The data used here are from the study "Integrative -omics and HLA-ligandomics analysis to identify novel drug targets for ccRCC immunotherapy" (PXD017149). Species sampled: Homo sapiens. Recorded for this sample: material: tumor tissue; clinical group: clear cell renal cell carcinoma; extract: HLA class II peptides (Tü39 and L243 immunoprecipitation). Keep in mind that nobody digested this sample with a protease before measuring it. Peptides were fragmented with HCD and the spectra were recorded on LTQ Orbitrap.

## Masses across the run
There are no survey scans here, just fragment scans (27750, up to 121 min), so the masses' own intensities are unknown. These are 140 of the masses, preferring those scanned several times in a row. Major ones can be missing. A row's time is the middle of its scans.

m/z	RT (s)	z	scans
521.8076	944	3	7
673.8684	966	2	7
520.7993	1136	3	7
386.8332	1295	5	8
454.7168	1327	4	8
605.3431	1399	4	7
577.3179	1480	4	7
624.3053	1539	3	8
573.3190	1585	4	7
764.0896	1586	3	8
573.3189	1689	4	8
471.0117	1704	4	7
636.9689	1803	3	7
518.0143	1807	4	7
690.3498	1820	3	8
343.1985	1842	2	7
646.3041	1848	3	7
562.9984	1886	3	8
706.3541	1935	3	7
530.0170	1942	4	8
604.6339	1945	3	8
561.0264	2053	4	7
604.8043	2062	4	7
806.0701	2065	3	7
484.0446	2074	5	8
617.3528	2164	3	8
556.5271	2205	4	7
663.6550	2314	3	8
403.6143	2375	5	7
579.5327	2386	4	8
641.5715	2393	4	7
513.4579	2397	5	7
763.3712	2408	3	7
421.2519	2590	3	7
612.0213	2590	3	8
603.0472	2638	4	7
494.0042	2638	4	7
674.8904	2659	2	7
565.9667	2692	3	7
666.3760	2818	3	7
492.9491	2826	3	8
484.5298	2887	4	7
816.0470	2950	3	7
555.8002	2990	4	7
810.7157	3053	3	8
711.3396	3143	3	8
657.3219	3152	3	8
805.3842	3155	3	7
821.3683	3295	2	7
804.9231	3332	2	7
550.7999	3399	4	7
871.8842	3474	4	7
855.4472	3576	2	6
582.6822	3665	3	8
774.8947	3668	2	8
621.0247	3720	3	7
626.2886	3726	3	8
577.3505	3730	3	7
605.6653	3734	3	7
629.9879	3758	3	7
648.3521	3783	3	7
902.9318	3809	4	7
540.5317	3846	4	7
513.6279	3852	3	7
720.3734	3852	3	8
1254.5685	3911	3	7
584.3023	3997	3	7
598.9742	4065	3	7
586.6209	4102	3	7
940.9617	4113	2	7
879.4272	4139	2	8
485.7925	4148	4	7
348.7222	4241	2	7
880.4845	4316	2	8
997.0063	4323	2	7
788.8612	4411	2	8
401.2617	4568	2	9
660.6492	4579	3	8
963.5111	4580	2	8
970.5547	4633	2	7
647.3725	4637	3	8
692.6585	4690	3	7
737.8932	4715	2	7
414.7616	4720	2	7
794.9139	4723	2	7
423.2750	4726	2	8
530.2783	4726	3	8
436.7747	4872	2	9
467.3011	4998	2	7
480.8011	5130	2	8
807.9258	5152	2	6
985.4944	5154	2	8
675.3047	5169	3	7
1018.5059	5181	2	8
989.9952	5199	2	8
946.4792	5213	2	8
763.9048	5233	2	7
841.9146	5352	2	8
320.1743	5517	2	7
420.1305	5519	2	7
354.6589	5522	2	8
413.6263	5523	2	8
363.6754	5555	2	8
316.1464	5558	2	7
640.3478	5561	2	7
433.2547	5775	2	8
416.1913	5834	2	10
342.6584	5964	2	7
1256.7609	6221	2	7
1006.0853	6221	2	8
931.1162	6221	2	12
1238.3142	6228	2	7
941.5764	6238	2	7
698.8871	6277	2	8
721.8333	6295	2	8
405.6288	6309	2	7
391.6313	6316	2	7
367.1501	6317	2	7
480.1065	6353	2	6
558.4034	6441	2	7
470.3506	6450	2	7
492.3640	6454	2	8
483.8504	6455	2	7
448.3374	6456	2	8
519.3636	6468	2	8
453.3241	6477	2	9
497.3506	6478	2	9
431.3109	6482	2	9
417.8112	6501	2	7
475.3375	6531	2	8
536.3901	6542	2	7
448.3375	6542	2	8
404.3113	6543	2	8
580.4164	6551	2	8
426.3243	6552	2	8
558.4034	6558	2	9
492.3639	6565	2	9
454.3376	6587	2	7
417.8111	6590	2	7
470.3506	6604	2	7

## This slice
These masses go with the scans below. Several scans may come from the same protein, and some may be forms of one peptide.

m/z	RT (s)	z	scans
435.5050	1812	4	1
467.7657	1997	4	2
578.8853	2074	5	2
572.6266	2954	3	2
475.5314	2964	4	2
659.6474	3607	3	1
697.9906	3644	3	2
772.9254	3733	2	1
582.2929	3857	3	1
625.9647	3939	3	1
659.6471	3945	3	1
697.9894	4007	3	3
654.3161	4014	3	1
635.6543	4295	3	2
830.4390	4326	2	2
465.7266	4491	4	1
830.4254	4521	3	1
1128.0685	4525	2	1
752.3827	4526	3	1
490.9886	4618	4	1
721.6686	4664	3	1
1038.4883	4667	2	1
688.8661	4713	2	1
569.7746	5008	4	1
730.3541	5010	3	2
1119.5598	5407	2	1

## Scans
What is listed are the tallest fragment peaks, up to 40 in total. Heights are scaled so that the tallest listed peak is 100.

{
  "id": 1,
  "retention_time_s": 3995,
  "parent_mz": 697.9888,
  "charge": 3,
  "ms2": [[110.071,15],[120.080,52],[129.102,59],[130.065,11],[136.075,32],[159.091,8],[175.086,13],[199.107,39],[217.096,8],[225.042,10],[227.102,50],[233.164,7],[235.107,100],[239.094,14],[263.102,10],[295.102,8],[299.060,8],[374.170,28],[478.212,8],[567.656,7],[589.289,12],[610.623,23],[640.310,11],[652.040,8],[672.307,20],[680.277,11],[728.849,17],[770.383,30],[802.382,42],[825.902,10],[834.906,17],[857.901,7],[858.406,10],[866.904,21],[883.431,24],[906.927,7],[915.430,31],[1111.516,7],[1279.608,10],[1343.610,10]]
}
ID: DFPEFLTMM(ox)ARKMKDTD (0.50) / DFPEFLTMMARKM(ox)KDTD (0.35) / DFPEFLTM(ox)MARKMKDTD (0.05)
Localization is not certain.
Source protein: Calmodulin-1 (CALM1, P0DP23)
Fragment matches for the first candidate: a2 235.11; imm. F 120.08; int. PE 227.10; y13²⁺ 802.38; int. PE-CO 199.11; y15²⁺ 915.43; y13-CH4SO²⁺ 770.38; int. FPE 374.17; y15-CH4SO²⁺ 883.43; y15³⁺ 610.62; y14²⁺ 866.90; y11²⁺ 672.31; y12²⁺ 728.85; y14-CH4SO²⁺ 834.91; y11-CH4SO²⁺ 640.31; b2 263.10; y11 1343.61; y11-CH4SO 1279.61; y14-H2O²⁺ iso1 858.41; y4 478.21; y14-H2O²⁺ 857.90; y9 1111.52

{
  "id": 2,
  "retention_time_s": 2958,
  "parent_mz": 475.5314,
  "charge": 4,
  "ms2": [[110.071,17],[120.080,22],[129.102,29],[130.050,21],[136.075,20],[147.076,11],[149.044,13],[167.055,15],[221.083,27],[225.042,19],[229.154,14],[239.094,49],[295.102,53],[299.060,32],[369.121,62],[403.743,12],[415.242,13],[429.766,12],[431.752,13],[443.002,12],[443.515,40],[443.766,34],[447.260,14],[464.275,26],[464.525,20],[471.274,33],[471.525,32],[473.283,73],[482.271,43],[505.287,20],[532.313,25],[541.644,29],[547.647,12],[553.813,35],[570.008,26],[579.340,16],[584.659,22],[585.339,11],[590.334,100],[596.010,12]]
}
ID: IPRDAFRSLRALRSLQ (0.55) / other (0.45)
Source protein: Immunoglobulin superfamily containing leucine-rich repeat protein (ISLR, O14498), if the peptide is right
Fragment matches: y12³⁺ 473.28; b4 482.27; precursor-NH3⁴⁺ 471.27; precursor-NH3⁴⁺ iso1 471.53; imm. F 120.08; y1-NH3 130.05; y15⁴⁺ 447.26; y15³⁺ 596.01; y1 147.08

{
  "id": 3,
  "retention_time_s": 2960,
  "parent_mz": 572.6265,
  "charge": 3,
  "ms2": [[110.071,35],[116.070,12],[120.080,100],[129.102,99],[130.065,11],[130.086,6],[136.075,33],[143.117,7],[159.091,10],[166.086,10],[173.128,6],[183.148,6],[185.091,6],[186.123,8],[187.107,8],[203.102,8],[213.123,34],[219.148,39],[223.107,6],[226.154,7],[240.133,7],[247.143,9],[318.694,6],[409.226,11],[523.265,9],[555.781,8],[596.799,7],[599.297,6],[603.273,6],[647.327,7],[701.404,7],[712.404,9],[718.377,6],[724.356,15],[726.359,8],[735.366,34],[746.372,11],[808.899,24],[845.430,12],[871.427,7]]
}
ID: VFGFRTHFGGGKTTGF (0.90)
Source protein: Small ribosomal subunit protein eS24 (RPS24, P62847)
Fragment matches: imm. F 120.08; a2 219.15; imm. H 110.07; y14²⁺ 735.37; y15²⁺ 808.90; y8 724.36; y1 166.09; b2 247.14; y14-H2O²⁺ 726.36; int. GK 186.12; int. TT 203.10; y9 871.43; y2 223.11; int. TT-H2O 185.09

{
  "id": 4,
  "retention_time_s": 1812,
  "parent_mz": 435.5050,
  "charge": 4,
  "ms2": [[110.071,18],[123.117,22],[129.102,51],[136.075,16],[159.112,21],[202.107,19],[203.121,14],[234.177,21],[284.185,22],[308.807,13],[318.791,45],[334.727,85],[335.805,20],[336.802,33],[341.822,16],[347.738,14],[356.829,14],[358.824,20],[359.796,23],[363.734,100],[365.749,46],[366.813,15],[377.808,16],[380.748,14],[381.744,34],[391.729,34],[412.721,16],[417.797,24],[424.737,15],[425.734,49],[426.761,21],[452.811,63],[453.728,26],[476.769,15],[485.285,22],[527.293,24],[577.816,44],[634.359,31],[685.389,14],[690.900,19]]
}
ID: KMVIITTKSVSRYRG (0.90)
Source protein: C-X-C motif chemokine 14 (CXCL14, O95715)
Fragment matches: y10²⁺ 577.82; y11²⁺ 634.36; y9²⁺ 527.29; b5-H2O²⁺ 284.19; y12²⁺ 690.90; imm. Y 136.08; y7²⁺ 412.72; y8²⁺ 476.77

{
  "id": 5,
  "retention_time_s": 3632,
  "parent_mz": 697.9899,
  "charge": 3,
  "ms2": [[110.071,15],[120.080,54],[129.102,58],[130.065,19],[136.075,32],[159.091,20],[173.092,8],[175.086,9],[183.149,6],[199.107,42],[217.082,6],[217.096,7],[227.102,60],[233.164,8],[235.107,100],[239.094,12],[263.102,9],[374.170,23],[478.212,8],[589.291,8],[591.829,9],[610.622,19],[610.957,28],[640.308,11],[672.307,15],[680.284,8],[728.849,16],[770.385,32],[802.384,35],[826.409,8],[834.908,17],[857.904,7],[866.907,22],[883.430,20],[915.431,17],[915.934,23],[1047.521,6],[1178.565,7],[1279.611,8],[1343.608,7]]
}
ID: DFPEFLTMM(ox)ARKMKDTD (0.40) / DFPEFLTM(ox)MARKMKDTD (0.35) / DFPEFLTMMARKM(ox)KDTD (0.15)
Localization is not certain.
Source protein: Calmodulin-1 (CALM1, P0DP23)
Fragment matches for the first candidate: a2 235.11; imm. F 120.08; y13²⁺ 802.38; y13-CH4SO²⁺ 770.39; y15³⁺ iso1 610.96; int. FPE 374.17; y15²⁺ iso1 915.93; y14²⁺ 866.91; y15-CH4SO²⁺ 883.43; y15³⁺ 610.62; y14-CH4SO²⁺ 834.91; y15²⁺ 915.43; y12²⁺ 728.85; y11²⁺ 672.31; y11-CH4SO²⁺ 640.31; b2 263.10; y11-CH4SO 1279.61; y4 478.21; y14-H2O²⁺ 857.90; y10-CH4SO 1178.57; y11 1343.61; y9-CH4SO 1047.52; y2-H2O 217.08

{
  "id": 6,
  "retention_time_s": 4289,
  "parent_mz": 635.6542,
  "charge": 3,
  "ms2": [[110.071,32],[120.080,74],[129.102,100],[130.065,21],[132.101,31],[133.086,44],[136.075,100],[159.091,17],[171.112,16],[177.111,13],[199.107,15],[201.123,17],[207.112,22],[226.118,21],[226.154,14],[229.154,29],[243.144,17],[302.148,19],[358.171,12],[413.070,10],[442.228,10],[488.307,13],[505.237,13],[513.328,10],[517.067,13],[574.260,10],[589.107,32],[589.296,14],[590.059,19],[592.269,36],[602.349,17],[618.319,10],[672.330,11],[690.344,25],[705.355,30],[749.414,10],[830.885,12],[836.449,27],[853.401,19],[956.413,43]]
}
ID: TPKDFTYCISFNKDLL (0.99)
Source protein: HLA class II histocompatibility antigen, DM beta chain (HLA-DMB, P28068)
Fragment matches: imm. Y 136.08; imm. F 120.08; b8 956.41; y1 132.10; y7 836.45; b6 690.34; b7 853.40; y5 602.35; int. IS 201.12; int. NK 243.14; a2 171.11; b2 199.11; b5 589.30; int. PK 226.15; int. FNKD 505.24; y4 488.31; b14²⁺ 830.89; int. NKD 358.17; b6-H2O 672.33; y6 749.41; b4 442.23

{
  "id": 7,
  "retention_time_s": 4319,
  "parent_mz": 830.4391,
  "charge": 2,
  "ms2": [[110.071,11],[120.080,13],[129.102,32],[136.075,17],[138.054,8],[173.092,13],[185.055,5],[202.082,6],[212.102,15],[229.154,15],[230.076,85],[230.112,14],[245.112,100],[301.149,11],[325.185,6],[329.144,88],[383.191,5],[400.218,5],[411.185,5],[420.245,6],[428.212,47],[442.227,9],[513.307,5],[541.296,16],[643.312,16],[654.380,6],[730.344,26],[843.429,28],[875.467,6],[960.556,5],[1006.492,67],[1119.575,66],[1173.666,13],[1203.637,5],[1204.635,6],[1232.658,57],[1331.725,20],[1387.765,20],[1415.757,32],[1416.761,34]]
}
ID: DNVVIIYLSRAGNPE (0.99)
Source protein: Immunoglobulin superfamily containing leucine-rich repeat protein (ISLR, O14498)
Fragment matches: y2 245.11; b3 329.14; b2 230.08; y9 1006.49; y10 1119.58; y11 1232.66; b4 428.21; b13 iso1 1416.76; b13 1415.76; y8 843.43; y7 730.34; y12 1331.73; a13 1387.77; imm. Y 136.08; b5 541.30; y6 643.31; int. NP 212.10; b10 1173.67; a3 301.15; b6 654.38; a2 202.08; b4-NH3 411.19; a4 400.22

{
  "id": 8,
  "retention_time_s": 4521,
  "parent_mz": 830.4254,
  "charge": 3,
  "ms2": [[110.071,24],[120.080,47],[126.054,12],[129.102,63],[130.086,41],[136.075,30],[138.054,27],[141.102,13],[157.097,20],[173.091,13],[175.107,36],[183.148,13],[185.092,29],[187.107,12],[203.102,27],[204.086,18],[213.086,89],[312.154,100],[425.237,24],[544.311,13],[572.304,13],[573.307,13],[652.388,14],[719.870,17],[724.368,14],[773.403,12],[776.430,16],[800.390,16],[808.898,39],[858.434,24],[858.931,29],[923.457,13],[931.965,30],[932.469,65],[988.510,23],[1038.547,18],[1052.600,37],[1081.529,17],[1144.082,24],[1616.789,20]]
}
ID: TTPDVIFVFGFRTHFGGGKTTGF (0.90)
Source protein: Small ribosomal subunit protein eS24 (RPS24, P62847)
Fragment matches: int. PDV 312.15; y17²⁺ iso1 932.47; imm. F 120.08; y15²⁺ 808.90; a2 175.11; y17²⁺ 931.97; b2-H2O 185.09; y16²⁺ iso1 858.93; b2 203.10; y16²⁺ 858.43; y21²⁺ 1144.08; imm. H 110.07; int. PDVI 425.24; y18²⁺ 988.51; y15 1616.79; y15-NH3²⁺ 800.39; y17-NH3²⁺ 923.46; int. PDVIF 572.30

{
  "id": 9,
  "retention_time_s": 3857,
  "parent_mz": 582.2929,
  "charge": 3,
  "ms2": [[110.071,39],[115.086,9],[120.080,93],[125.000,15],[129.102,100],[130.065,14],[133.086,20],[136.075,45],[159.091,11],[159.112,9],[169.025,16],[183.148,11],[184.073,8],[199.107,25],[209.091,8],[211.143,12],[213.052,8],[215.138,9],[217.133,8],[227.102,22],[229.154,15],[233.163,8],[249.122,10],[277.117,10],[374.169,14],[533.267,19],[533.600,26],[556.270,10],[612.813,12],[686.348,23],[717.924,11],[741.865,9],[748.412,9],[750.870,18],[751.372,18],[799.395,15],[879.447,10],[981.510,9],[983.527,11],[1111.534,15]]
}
ID: FPEFLTMMARKMKD (0.99)
Source protein: Calmodulin-1 (CALM1, P0DP23)
Fragment matches: imm. F 120.08; y13³⁺ iso1 533.60; y11²⁺ 686.35; y13³⁺ 533.27; y12²⁺ iso1 751.37; y12²⁺ 750.87; y9 1111.53; y13²⁺ 799.40; b3 374.17; y10²⁺ 612.81; y7 879.45; y9²⁺ 556.27; y12-H2O²⁺ 741.87; y6 748.41; a2 217.13

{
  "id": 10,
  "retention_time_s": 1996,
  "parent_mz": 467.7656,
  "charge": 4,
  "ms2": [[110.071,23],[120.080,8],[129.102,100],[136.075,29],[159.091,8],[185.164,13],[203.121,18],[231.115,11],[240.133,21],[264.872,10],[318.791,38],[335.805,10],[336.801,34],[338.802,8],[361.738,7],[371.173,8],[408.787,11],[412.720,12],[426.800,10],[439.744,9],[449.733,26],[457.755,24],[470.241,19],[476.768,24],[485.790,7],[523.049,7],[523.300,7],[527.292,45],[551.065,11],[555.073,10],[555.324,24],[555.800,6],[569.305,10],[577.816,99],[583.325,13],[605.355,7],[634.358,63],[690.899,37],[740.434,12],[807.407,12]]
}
Relative to scan 4, the neutral mass is about 129.04 Da heavier. Shared peaks include that scan's y7²⁺, y8²⁺, y9²⁺, y10²⁺, y11²⁺ and y12²⁺.
ID: EKMVIITTKSVSRYRG (0.90)
Source protein: C-X-C motif chemokine 14 (CXCL14, O95715)
Fragment matches: y10²⁺ 577.82; y11²⁺ 634.36; y9²⁺ 527.29; y12²⁺ 690.90; imm. Y 136.08; y8²⁺ 476.77; b2-H2O 240.13; b4-H2O 470.24; int. MV-CO 203.12; b5-H2O 583.33; y7-NH3 807.41; y13²⁺ 740.43; y7²⁺ 412.72; int. MV 231.12; y10-NH3²⁺ 569.31; b3-H2O 371.17

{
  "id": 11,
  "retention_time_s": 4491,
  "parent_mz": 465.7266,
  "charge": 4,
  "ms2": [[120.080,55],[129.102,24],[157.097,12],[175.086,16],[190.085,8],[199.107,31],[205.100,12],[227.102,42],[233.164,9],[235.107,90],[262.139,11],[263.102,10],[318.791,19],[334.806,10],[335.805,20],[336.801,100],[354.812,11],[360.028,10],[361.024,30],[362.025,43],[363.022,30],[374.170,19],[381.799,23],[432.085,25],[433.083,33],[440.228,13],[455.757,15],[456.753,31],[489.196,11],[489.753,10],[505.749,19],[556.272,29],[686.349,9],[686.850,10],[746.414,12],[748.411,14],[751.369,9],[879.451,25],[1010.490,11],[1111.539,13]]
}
Relative to scan 9, the neutral mass is about 115.02 Da heavier. Shared peaks include scan 9's y6, y7, y9, y9²⁺ and y11²⁺. Shifted by that mass: that scan's b3 to 489.20 (b4 here).
ID: DFPEFLTMMARKMKD (0.99)
Source protein: Calmodulin-1 (CALM1, P0DP23)
Fragment matches: a2 235.11; imm. F 120.08; y9²⁺ 556.27; y7 879.45; y8²⁺ 505.75; int. FPE 374.17; y6 748.41; y7²⁺ 440.23; y9 1111.54; y8 1010.49; b4 489.20; y2 262.14; b2 263.10; y11²⁺ iso1 686.85; y11²⁺ 686.35

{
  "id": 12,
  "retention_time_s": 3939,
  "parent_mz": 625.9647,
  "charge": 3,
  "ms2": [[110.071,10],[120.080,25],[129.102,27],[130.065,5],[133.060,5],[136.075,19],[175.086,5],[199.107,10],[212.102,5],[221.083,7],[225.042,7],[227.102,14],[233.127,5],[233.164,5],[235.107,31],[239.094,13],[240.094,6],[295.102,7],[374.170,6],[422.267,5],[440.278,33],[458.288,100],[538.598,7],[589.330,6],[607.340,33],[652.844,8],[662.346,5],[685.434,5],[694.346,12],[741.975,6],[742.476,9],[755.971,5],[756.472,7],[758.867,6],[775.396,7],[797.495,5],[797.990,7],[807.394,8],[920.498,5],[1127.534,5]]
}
ID: DFPEFLTMM(ox)ARKMKD (0.40) / DFPEFLTM(ox)MARKMKD (0.30) / DFPEFLTMMARKM(ox)KD (0.20)
Localization is not certain.
Source protein: Calmodulin-1 (CALM1, P0DP23)
Fragment matches for the first candidate: a2 235.11; imm. F 120.08; y11²⁺ 694.35; y13²⁺ 807.39; y13-CH4SO²⁺ 775.40; y13³⁺ 538.60; y12²⁺ 758.87; y11-CH4SO²⁺ 662.35; y9 1127.53

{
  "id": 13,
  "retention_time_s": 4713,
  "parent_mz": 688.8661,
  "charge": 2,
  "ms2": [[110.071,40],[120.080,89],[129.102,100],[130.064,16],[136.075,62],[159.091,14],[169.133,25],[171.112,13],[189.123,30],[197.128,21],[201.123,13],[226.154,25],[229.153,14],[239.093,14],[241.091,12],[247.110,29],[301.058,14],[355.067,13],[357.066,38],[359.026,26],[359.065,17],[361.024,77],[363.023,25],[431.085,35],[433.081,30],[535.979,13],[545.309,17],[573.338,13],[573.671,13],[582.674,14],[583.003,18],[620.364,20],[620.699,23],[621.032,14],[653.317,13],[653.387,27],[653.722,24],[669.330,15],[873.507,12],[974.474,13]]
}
ID: AVGQIMTFGSPVIG (0.60) / other (0.40)
Source protein: Ferroportin (SLC40A1, Q9NP59), if the peptide is right
Fragment matches: imm. F 120.08; y2 189.12; b2 171.11; b10-H2O 974.47

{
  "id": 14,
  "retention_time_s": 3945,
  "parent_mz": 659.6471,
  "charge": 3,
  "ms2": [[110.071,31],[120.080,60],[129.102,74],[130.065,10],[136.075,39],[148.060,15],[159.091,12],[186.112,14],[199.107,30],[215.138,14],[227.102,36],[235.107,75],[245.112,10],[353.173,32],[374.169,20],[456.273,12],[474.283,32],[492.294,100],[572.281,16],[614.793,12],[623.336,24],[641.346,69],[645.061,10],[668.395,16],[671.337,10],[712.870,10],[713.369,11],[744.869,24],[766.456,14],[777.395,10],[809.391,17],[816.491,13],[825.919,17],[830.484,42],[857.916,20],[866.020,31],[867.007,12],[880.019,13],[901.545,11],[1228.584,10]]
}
ID: DFPEFLTMMARKM(ox)KDT (0.30) / DFPEFLTMM(ox)ARKMKDT (0.30) / DFPEFLTM(ox)MARKMKDT (0.25)
Localization is not certain.
Source protein: Calmodulin-1 (CALM1, P0DP23)
Fragment matches for the first candidate: a2 235.11; imm. F 120.08; y12²⁺ 744.87; int. FPE 374.17; y14²⁺ 857.92; y14-CH4SO²⁺ 825.92; y13²⁺ 809.39; y14³⁺ 572.28; y10²⁺ 614.79; y12-CH4SO²⁺ iso1 713.37; y6-NH3 777.40; y12-CH4SO²⁺ 712.87; y11²⁺ 671.34; y10 1228.58

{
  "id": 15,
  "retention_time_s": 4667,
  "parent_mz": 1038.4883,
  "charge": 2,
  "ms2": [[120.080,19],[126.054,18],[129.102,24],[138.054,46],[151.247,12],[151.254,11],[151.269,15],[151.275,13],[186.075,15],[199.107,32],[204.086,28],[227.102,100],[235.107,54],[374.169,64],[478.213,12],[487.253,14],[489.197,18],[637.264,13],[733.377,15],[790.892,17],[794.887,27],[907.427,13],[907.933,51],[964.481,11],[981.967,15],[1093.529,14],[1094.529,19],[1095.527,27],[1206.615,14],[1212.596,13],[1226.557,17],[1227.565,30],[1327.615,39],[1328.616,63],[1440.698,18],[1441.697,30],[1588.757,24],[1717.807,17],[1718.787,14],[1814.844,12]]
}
Against scan 11, the neutral mass is about 216.08 Da heavier. The peaks in common include scan 11's b4. Shifted by that mass: that scan's y2 to 478.21 (y4 here), y6 to 964.48 (y8 here), y7 to 1095.53 (y9 here), y8 to 1226.56 (y10 here), y9 to 1327.62 (y11 here).
ID: DFPEFLTMMARKMKDTD (0.99)
Source protein: Calmodulin-1 (CALM1, P0DP23)
Fragment matches: int. FPE 374.17; a2 235.11; y11 1327.62; y12 iso1 1441.70; y9 1095.53; imm. F 120.08; b4 489.20; y12 1440.70; y10 1226.56; int. PEFL 487.25; y15²⁺ 907.43; y4 478.21; y8 964.48

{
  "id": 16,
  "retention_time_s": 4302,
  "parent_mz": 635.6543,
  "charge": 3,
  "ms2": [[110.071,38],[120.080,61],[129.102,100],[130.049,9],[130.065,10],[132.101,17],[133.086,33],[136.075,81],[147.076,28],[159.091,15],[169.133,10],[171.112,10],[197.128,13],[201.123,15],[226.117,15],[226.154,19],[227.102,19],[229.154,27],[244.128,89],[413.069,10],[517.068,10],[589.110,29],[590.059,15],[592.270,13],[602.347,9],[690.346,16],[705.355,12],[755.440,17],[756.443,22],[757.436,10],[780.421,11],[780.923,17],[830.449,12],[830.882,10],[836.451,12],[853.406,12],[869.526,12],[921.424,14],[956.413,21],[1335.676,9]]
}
Same precursor as scan 6 and at about the same time. The peaks in common include that scan's b6, b7, b8, b14²⁺, y1, y5 and y7.
ID: TPKDFTYCISFNKDLL (0.90)
Source protein: HLA class II histocompatibility antigen, DM beta chain (HLA-DMB, P28068)
Fragment matches: imm. Y 136.08; imm. F 120.08; b8 956.41; y1 132.10; b6 690.35; b7 853.41; y7 836.45; a2 171.11; b14²⁺ 830.88; y5 602.35

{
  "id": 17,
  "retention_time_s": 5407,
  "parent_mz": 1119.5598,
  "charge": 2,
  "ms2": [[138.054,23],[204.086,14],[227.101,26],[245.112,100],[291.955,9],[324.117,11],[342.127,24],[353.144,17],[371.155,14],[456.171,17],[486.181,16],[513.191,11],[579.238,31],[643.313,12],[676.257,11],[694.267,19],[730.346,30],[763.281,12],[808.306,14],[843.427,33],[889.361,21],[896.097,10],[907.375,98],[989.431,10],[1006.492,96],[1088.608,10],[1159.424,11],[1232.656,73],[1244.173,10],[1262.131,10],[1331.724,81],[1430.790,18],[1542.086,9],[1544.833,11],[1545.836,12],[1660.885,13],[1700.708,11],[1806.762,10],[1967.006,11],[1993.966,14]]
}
Relative to scan 7, this peptide measures about 578.24 Da heavier. Shared peaks include that scan's y2, y6, y7, y8, y9, y11 and y12. Moved by the same mass: that scan's b2 to 808.31 (b8 here), b3 to 907.38 (b9 here).
ID: (pyro)-QPSGPEDNVVIIYLSRAGNPE (0.99)
Source protein: Immunoglobulin superfamily containing leucine-rich repeat protein (ISLR, O14498)
Fragment matches: y2 245.11; b9 907.38; y9 1006.49; y12 1331.72; y11 1232.66; y8 843.43; b6 579.24; y7 730.35; y2-H2O 227.10; y3-NH3 342.13; b9-H2O 889.36; b7 694.27; y13 1430.79; int. PEDN 456.17; b4 353.14; int. SGPE 371.16; b8 808.31; y14 iso1 1545.84; y6 643.31; b7-H2O 676.26; y14 1544.83

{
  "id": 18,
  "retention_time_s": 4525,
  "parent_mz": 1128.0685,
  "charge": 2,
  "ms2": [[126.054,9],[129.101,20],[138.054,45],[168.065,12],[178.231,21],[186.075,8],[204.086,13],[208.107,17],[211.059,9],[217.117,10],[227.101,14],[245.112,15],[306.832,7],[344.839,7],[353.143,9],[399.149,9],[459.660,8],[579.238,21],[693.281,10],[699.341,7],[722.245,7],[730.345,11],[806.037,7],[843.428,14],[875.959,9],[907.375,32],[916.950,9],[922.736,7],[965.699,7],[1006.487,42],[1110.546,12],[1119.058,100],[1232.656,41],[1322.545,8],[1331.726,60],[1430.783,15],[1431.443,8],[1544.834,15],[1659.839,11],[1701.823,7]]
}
Relative to scan 17, this peptide measures about 17.02 Da heavier. The peaks in common include scan 17's y2, y7, y8, y9, y11, y12, y13 and y14.
ID: QPSGPEDNVVIIYLSRAGNPE (0.90)
Source protein: Immunoglobulin superfamily containing leucine-rich repeat protein (ISLR, O14498)
Fragment matches: precursor-H2O²⁺ 1119.06; y12 1331.73; y9 1006.49; y11 1232.66; b9-NH3 907.38; b6-NH3 579.24; b2-H2O 208.11; y2 245.11; y13 1430.78; y14 1544.83; y8 843.43; y2-H2O 227.10; y7 730.35; b7-H2O 693.28; y4-NH3 399.15; b16-H2O²⁺ 875.96; b4-NH3 353.14

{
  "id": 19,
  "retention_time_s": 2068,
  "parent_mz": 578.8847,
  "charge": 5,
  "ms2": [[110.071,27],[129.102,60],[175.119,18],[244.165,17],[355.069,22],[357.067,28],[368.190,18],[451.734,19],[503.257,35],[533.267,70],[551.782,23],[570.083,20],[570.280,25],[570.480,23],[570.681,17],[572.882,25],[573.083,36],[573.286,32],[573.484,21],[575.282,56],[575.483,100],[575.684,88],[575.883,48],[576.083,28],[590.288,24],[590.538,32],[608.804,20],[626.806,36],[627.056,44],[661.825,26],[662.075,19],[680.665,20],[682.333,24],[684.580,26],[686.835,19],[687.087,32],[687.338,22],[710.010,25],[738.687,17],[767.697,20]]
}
ID: no peptide assigned

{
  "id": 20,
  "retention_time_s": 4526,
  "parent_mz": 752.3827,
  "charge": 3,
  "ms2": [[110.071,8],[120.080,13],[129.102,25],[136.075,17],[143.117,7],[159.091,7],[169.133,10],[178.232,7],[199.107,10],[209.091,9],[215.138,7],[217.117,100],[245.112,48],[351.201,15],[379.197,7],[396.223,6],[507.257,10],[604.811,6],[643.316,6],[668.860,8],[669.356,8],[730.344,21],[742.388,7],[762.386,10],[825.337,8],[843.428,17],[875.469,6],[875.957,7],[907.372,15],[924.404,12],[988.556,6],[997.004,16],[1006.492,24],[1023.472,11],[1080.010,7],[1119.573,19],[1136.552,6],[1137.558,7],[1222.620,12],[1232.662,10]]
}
Same neutral mass as scan 18, in a different charge state and at about the same time. The peaks in common include that scan's y2, y7, y8, y9 and y11.
ID: QPSGPEDNVVIIYLSRAGNPE (0.90)
Source protein: Immunoglobulin superfamily containing leucine-rich repeat protein (ISLR, O14498)
Fragment matches: y2 245.11; y9 1006.49; y7 730.34; y10 1119.57; imm. Y 136.08; y8 843.43; b19-H2O²⁺ 997.00; b9-NH3 907.37; b9 924.40; b10 1023.47; y11 1232.66; b2-NH3 209.09; b8 825.34; b16-H2O²⁺ 875.96; b11 iso1 1137.56; b11 1136.55; y6 643.32

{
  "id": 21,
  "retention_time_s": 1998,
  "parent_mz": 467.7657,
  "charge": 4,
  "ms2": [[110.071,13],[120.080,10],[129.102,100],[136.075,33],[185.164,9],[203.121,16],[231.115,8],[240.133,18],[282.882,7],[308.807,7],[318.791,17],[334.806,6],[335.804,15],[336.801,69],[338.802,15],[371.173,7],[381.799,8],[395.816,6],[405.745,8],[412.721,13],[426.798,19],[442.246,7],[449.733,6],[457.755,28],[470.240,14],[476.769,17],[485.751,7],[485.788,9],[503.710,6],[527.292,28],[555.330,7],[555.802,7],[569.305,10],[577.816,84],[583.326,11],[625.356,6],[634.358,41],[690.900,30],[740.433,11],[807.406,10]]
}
The same precursor as scan 10 and at about the same time. The peaks in common include that scan's y7²⁺, y8²⁺, y9²⁺, y10²⁺, y11²⁺, y12²⁺ and y13²⁺.
ID: EKMVIITTKSVSRYRG (0.90)
Source protein: C-X-C motif chemokine 14 (CXCL14, O95715)
Fragment matches: y10²⁺ 577.82; y11²⁺ 634.36; imm. Y 136.08; y12²⁺ 690.90; y9²⁺ 527.29; b2-H2O 240.13; y8²⁺ 476.77; int. MV-CO 203.12; b4-H2O 470.24; y7²⁺ 412.72; b5-H2O 583.33; y13²⁺ 740.43; y7-NH3 807.41; y10-NH3²⁺ 569.31; int. MV 231.12; b3-H2O 371.17; y11-H2O²⁺ 625.36

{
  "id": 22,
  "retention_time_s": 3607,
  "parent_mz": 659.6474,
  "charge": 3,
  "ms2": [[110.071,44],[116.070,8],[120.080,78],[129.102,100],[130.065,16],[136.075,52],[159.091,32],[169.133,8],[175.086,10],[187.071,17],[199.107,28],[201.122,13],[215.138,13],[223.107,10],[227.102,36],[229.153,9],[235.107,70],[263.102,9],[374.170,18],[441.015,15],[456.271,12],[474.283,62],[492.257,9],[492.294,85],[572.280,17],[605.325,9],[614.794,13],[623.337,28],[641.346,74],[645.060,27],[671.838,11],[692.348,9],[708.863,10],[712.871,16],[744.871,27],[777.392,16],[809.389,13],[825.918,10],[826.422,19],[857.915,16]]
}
ID: DFPEFLTM(ox)MARKMKDT (0.40) / DFPEFLTMM(ox)ARKMKDT (0.25) / DFPEFLTMMARKM(ox)KDT (0.25)
Localization is not certain.
Source protein: Calmodulin-1 (CALM1, P0DP23)
Fragment matches for the first candidate: imm. F 120.08; a2 235.11; y12²⁺ 744.87; y14-CH4SO²⁺ iso1 826.42; int. FPE 374.17; y14³⁺ 572.28; y13-CH4SO²⁺ 777.39; y14²⁺ 857.92; y12-CH4SO²⁺ 712.87; y13²⁺ 809.39; y10²⁺ 614.79; y14-CH4SO²⁺ 825.92; b2 263.10

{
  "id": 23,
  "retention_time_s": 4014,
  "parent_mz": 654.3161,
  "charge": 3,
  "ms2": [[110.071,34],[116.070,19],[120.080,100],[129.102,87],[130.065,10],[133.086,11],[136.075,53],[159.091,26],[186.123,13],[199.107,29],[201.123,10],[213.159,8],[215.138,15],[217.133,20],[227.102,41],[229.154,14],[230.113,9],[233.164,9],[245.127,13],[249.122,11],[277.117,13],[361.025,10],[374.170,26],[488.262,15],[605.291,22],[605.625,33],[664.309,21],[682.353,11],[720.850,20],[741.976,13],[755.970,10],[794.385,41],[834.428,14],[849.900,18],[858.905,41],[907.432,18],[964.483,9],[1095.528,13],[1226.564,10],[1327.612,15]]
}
Compared with scan 15, the neutral mass is about 115.04 Da lighter. The peaks in common include that scan's y8, y9, y10, y11 and y15²⁺. Shifted by that mass: scan 15's b4 to 374.17 (b3 here).
ID: FPEFLTMMARKMKDTD (0.99)
Source protein: Calmodulin-1 (CALM1, P0DP23)
Fragment matches: imm. F 120.08; y14²⁺ 858.91; y13²⁺ 794.39; int. PE 227.10; y15³⁺ iso1 605.63; int. PE-CO 199.11; b3 374.17; y15³⁺ 605.29; y11²⁺ 664.31; y12²⁺ 720.85; a2 217.13; y14-H2O²⁺ 849.90; y15²⁺ 907.43; y11 1327.61; int. LT 215.14; y9 1095.53; b2 245.13; int. EF 277.12; int. EF-CO 249.12; y10 1226.56; y8 964.48

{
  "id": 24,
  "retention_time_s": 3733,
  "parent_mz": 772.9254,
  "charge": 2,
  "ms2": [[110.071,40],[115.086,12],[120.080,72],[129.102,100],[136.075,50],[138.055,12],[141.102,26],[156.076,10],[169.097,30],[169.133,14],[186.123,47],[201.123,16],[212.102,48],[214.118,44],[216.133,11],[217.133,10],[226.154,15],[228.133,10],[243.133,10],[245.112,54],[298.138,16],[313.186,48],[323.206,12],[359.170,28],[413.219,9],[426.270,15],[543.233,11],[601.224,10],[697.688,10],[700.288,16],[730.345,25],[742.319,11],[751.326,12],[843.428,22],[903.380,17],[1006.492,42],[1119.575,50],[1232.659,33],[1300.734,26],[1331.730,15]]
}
Compared with scan 7, this peptide measures about 115.03 Da lighter. Shared peaks include scan 7's y2, y7, y8, y9, y10, y11 and y12. Moved by the same mass: that scan's b3 to 214.12 (b2 here), b4 to 313.19 (b3 here), b5 to 426.27 (b4 here), b13 to 1300.73 (b12 here).
ID: NVVIIYLSRAGNPE (0.99)
Source protein: Immunoglobulin superfamily containing leucine-rich repeat protein (ISLR, O14498)
Fragment matches: y2 245.11; imm. Y 136.08; y10 1119.58; int. NP 212.10; b3 313.19; a2 186.12; b2 214.12; y9 1006.49; y11 1232.66; b12 1300.73; y7 730.35; y8 843.43; int. LS 201.12; y12 1331.73; b4 426.27

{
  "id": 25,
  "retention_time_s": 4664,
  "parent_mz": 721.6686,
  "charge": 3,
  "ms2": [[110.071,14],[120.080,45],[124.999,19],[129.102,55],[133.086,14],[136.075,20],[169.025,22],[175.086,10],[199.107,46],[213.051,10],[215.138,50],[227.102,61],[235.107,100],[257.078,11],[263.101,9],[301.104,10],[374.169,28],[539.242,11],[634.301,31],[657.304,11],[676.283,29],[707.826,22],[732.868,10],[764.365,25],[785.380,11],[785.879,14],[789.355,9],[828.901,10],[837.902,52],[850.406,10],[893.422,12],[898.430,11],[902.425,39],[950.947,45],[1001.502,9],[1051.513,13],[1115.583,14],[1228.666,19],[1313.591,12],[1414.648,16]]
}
Compared with scan 15, this peptide measures about 87.02 Da heavier. Moved by the same mass, divided by the ion's charge: that scan's y8 to 1051.51 (y9 here), y10 to 1313.59 (y11 here), y11 to 1414.65 (y12 here), y15²⁺ to 950.95 (y16²⁺ here).
ID: DFPEFLTMMARKMKDTDS (0.90)
Source protein: Calmodulin-1 (CALM1, P0DP23)
Fragment matches: a2 235.11; int. PE 227.10; y14²⁺ 837.90; int. LT 215.14; int. PE-CO 199.11; y16²⁺ 950.95; imm. F 120.08; y15²⁺ 902.43; y16³⁺ 634.30; int. FPE 374.17; y13²⁺ 764.37; y12²⁺ 707.83; y12 1414.65; y9 1051.51; y11 1313.59; y15-H2O²⁺ 893.42; y11²⁺ 657.30; b7 850.41; y14-H2O²⁺ 828.90; b2 263.10

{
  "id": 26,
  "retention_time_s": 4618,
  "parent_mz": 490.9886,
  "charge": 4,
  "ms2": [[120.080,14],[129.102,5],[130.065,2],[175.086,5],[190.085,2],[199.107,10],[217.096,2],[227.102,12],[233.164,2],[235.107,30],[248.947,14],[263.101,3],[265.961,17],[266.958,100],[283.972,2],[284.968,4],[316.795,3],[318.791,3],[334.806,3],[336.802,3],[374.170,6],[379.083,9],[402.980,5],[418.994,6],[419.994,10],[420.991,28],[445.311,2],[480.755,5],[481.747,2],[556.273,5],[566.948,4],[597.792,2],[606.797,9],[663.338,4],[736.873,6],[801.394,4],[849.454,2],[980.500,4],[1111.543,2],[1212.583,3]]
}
Compared with scan 11, the neutral mass is about 101.05 Da heavier. Recurring here: that scan's b2. Shifted by that mass, divided by the ion's charge: scan 11's y6 to 849.45 (y7 here), y7 to 980.50 (y8 here), y8 to 1111.54 (y9 here), y8²⁺ to 556.27 (y9²⁺ here), y9 to 1212.58 (y10 here).
ID: DFPEFLTMMARKMKDT (0.99)
Source protein: Calmodulin-1 (CALM1, P0DP23)
Fragment matches: a2 235.11; imm. F 120.08; y10²⁺ 606.80; int. FPE 374.17; y12²⁺ 736.87; y9²⁺ 556.27; y8 980.50; y14³⁺ 566.95; y13²⁺ 801.39; y11²⁺ 663.34; y10 1212.58; b2 263.10; y9 1111.54; y8-H2O²⁺ 481.75; y7 849.45; y10-H2O²⁺ 597.79

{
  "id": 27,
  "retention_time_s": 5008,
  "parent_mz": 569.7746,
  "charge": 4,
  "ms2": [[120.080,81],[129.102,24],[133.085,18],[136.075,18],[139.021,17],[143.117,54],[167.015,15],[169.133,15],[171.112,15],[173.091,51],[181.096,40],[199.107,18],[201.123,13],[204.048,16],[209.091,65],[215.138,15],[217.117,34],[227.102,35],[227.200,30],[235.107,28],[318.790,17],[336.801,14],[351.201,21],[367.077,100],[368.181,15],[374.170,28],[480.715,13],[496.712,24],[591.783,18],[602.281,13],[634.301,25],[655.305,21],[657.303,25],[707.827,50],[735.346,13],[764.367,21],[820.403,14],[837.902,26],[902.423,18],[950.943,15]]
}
Relative to scan 25, this peptide measures about 113.09 Da heavier. Shared peaks include scan 25's y11²⁺, y12²⁺, y13²⁺, y14²⁺, y15²⁺, y16²⁺ and y16³⁺.
ID: IDFPEFLTMMARKMKDTDS (0.90)
Source protein: Calmodulin-1 (CALM1, P0DP23)
Fragment matches: imm. F 120.08; y12²⁺ 707.83; int. FPE 374.17; y14²⁺ 837.90; y16³⁺ 634.30; y11²⁺ 657.30; y13²⁺ 764.37; y10²⁺ 591.78; y15²⁺ 902.42; y16²⁺ 950.94; b5 602.28; a2 201.12

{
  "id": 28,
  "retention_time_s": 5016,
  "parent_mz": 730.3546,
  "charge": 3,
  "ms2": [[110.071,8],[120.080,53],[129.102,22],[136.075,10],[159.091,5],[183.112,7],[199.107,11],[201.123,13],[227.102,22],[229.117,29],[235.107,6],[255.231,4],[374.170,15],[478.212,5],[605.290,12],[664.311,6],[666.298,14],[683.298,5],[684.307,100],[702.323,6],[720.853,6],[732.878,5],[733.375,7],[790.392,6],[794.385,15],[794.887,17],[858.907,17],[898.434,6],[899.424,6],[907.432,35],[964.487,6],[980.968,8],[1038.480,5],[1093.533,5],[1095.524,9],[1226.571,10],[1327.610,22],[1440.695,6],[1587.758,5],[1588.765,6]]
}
Compared with scan 27, the neutral mass is about 87.03 Da lighter. Moved by the same mass, divided by the ion's charge: that scan's y12²⁺ to 664.31 (y11²⁺ here), y13²⁺ to 720.85 (y12²⁺ here), y14²⁺ to 794.39 (y13²⁺ here), y15²⁺ to 858.91 (y14²⁺ here), y16²⁺ to 907.43 (y15²⁺ here).
ID: IDFPEFLTMMARKMKDTD (0.99)
Source protein: Calmodulin-1 (CALM1, P0DP23)
Fragment matches: imm. F 120.08; y15²⁺ 907.43; b2 229.12; int. PE 227.10; y11 1327.61; y13²⁺ iso1 794.89; y14²⁺ 858.91; int. FPE 374.17; y13²⁺ 794.39; a2 201.12; y15³⁺ 605.29; int. PE-CO 199.11; y10 1226.57; y9 1095.52; y16²⁺ 980.97; y12 1440.70; y11²⁺ 664.31; y12²⁺ 720.85; y15-H2O²⁺ 898.43; y8 964.49; y13 iso1 1588.77; y4 478.21; y17²⁺ 1038.48; y13 1587.76

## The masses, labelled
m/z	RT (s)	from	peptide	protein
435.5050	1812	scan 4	KMVIITTKSVSRYRG	CXCL14
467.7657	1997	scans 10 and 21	EKMVIITTKSVSRYRG	CXCL14
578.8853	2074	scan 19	no label	-
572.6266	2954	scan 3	VFGFRTHFGGGKTTGF	RPS24
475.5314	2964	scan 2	IPRDAFRSLRALRSLQ (uncertain)	ISLR, if the peptide is right
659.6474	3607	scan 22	DFPEFLTM(ox)MARKMKDT (site uncertain)	CALM1
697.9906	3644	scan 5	DFPEFLTMM(ox)ARKMKDTD (site uncertain)	CALM1
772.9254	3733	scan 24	NVVIIYLSRAGNPE	ISLR
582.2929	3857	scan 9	FPEFLTMMARKMKD	CALM1
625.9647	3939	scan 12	DFPEFLTMM(ox)ARKMKD (site uncertain)	CALM1
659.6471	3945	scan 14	DFPEFLTMMARKM(ox)KDT (site uncertain)	CALM1
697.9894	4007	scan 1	DFPEFLTMM(ox)ARKMKDTD (site uncertain)	CALM1
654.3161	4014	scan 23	FPEFLTMMARKMKDTD	CALM1
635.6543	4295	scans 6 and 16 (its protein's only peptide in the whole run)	TPKDFTYCISFNKDLL	HLA-DMB (rests on one peptide)
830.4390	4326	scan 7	DNVVIIYLSRAGNPE	ISLR
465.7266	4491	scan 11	DFPEFLTMMARKMKD	CALM1
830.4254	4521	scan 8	TTPDVIFVFGFRTHFGGGKTTGF	RPS24
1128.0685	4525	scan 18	QPSGPEDNVVIIYLSRAGNPE	ISLR
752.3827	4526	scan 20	QPSGPEDNVVIIYLSRAGNPE	ISLR
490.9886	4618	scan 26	DFPEFLTMMARKMKDT	CALM1
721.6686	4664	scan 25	DFPEFLTMMARKMKDTDS	CALM1
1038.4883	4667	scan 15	DFPEFLTMMARKMKDTD	CALM1
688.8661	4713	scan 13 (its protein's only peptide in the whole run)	AVGQIMTFGSPVIG (uncertain)	SLC40A1, if the peptide is right (rests on one peptide)
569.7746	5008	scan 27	IDFPEFLTMMARKMKDTDS	CALM1
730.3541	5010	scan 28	IDFPEFLTMMARKMKDTD	CALM1
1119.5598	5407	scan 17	(pyro)-QPSGPEDNVVIIYLSRAGNPE	ISLR

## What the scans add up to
- Scans 1, 5, 9, 11, 12, 14, 15, 22, 23, 25, 26, 27 and 28: 8 peptides of Calmodulin-1 (CALM1, P0DP23). These scans cover residues 64-82 of its 149 residues.
- Scans 3 and 8: 2 peptides of Small ribosomal subunit protein eS24 (RPS24, P62847). These scans cover residues 50-72 of its 133 residues.
- Scans 4, 10 and 21: 2 peptides of C-X-C motif chemokine 14 (CXCL14, O95715). These scans cover residues 65-80 of its 111 residues.
- Scans 7, 17, 18, 20 and 24: 3 peptides of Immunoglobulin superfamily containing leucine-rich repeat protein (ISLR, O14498). These scans cover residues 377-397 of its 428 residues. Scan 2 may belong here too.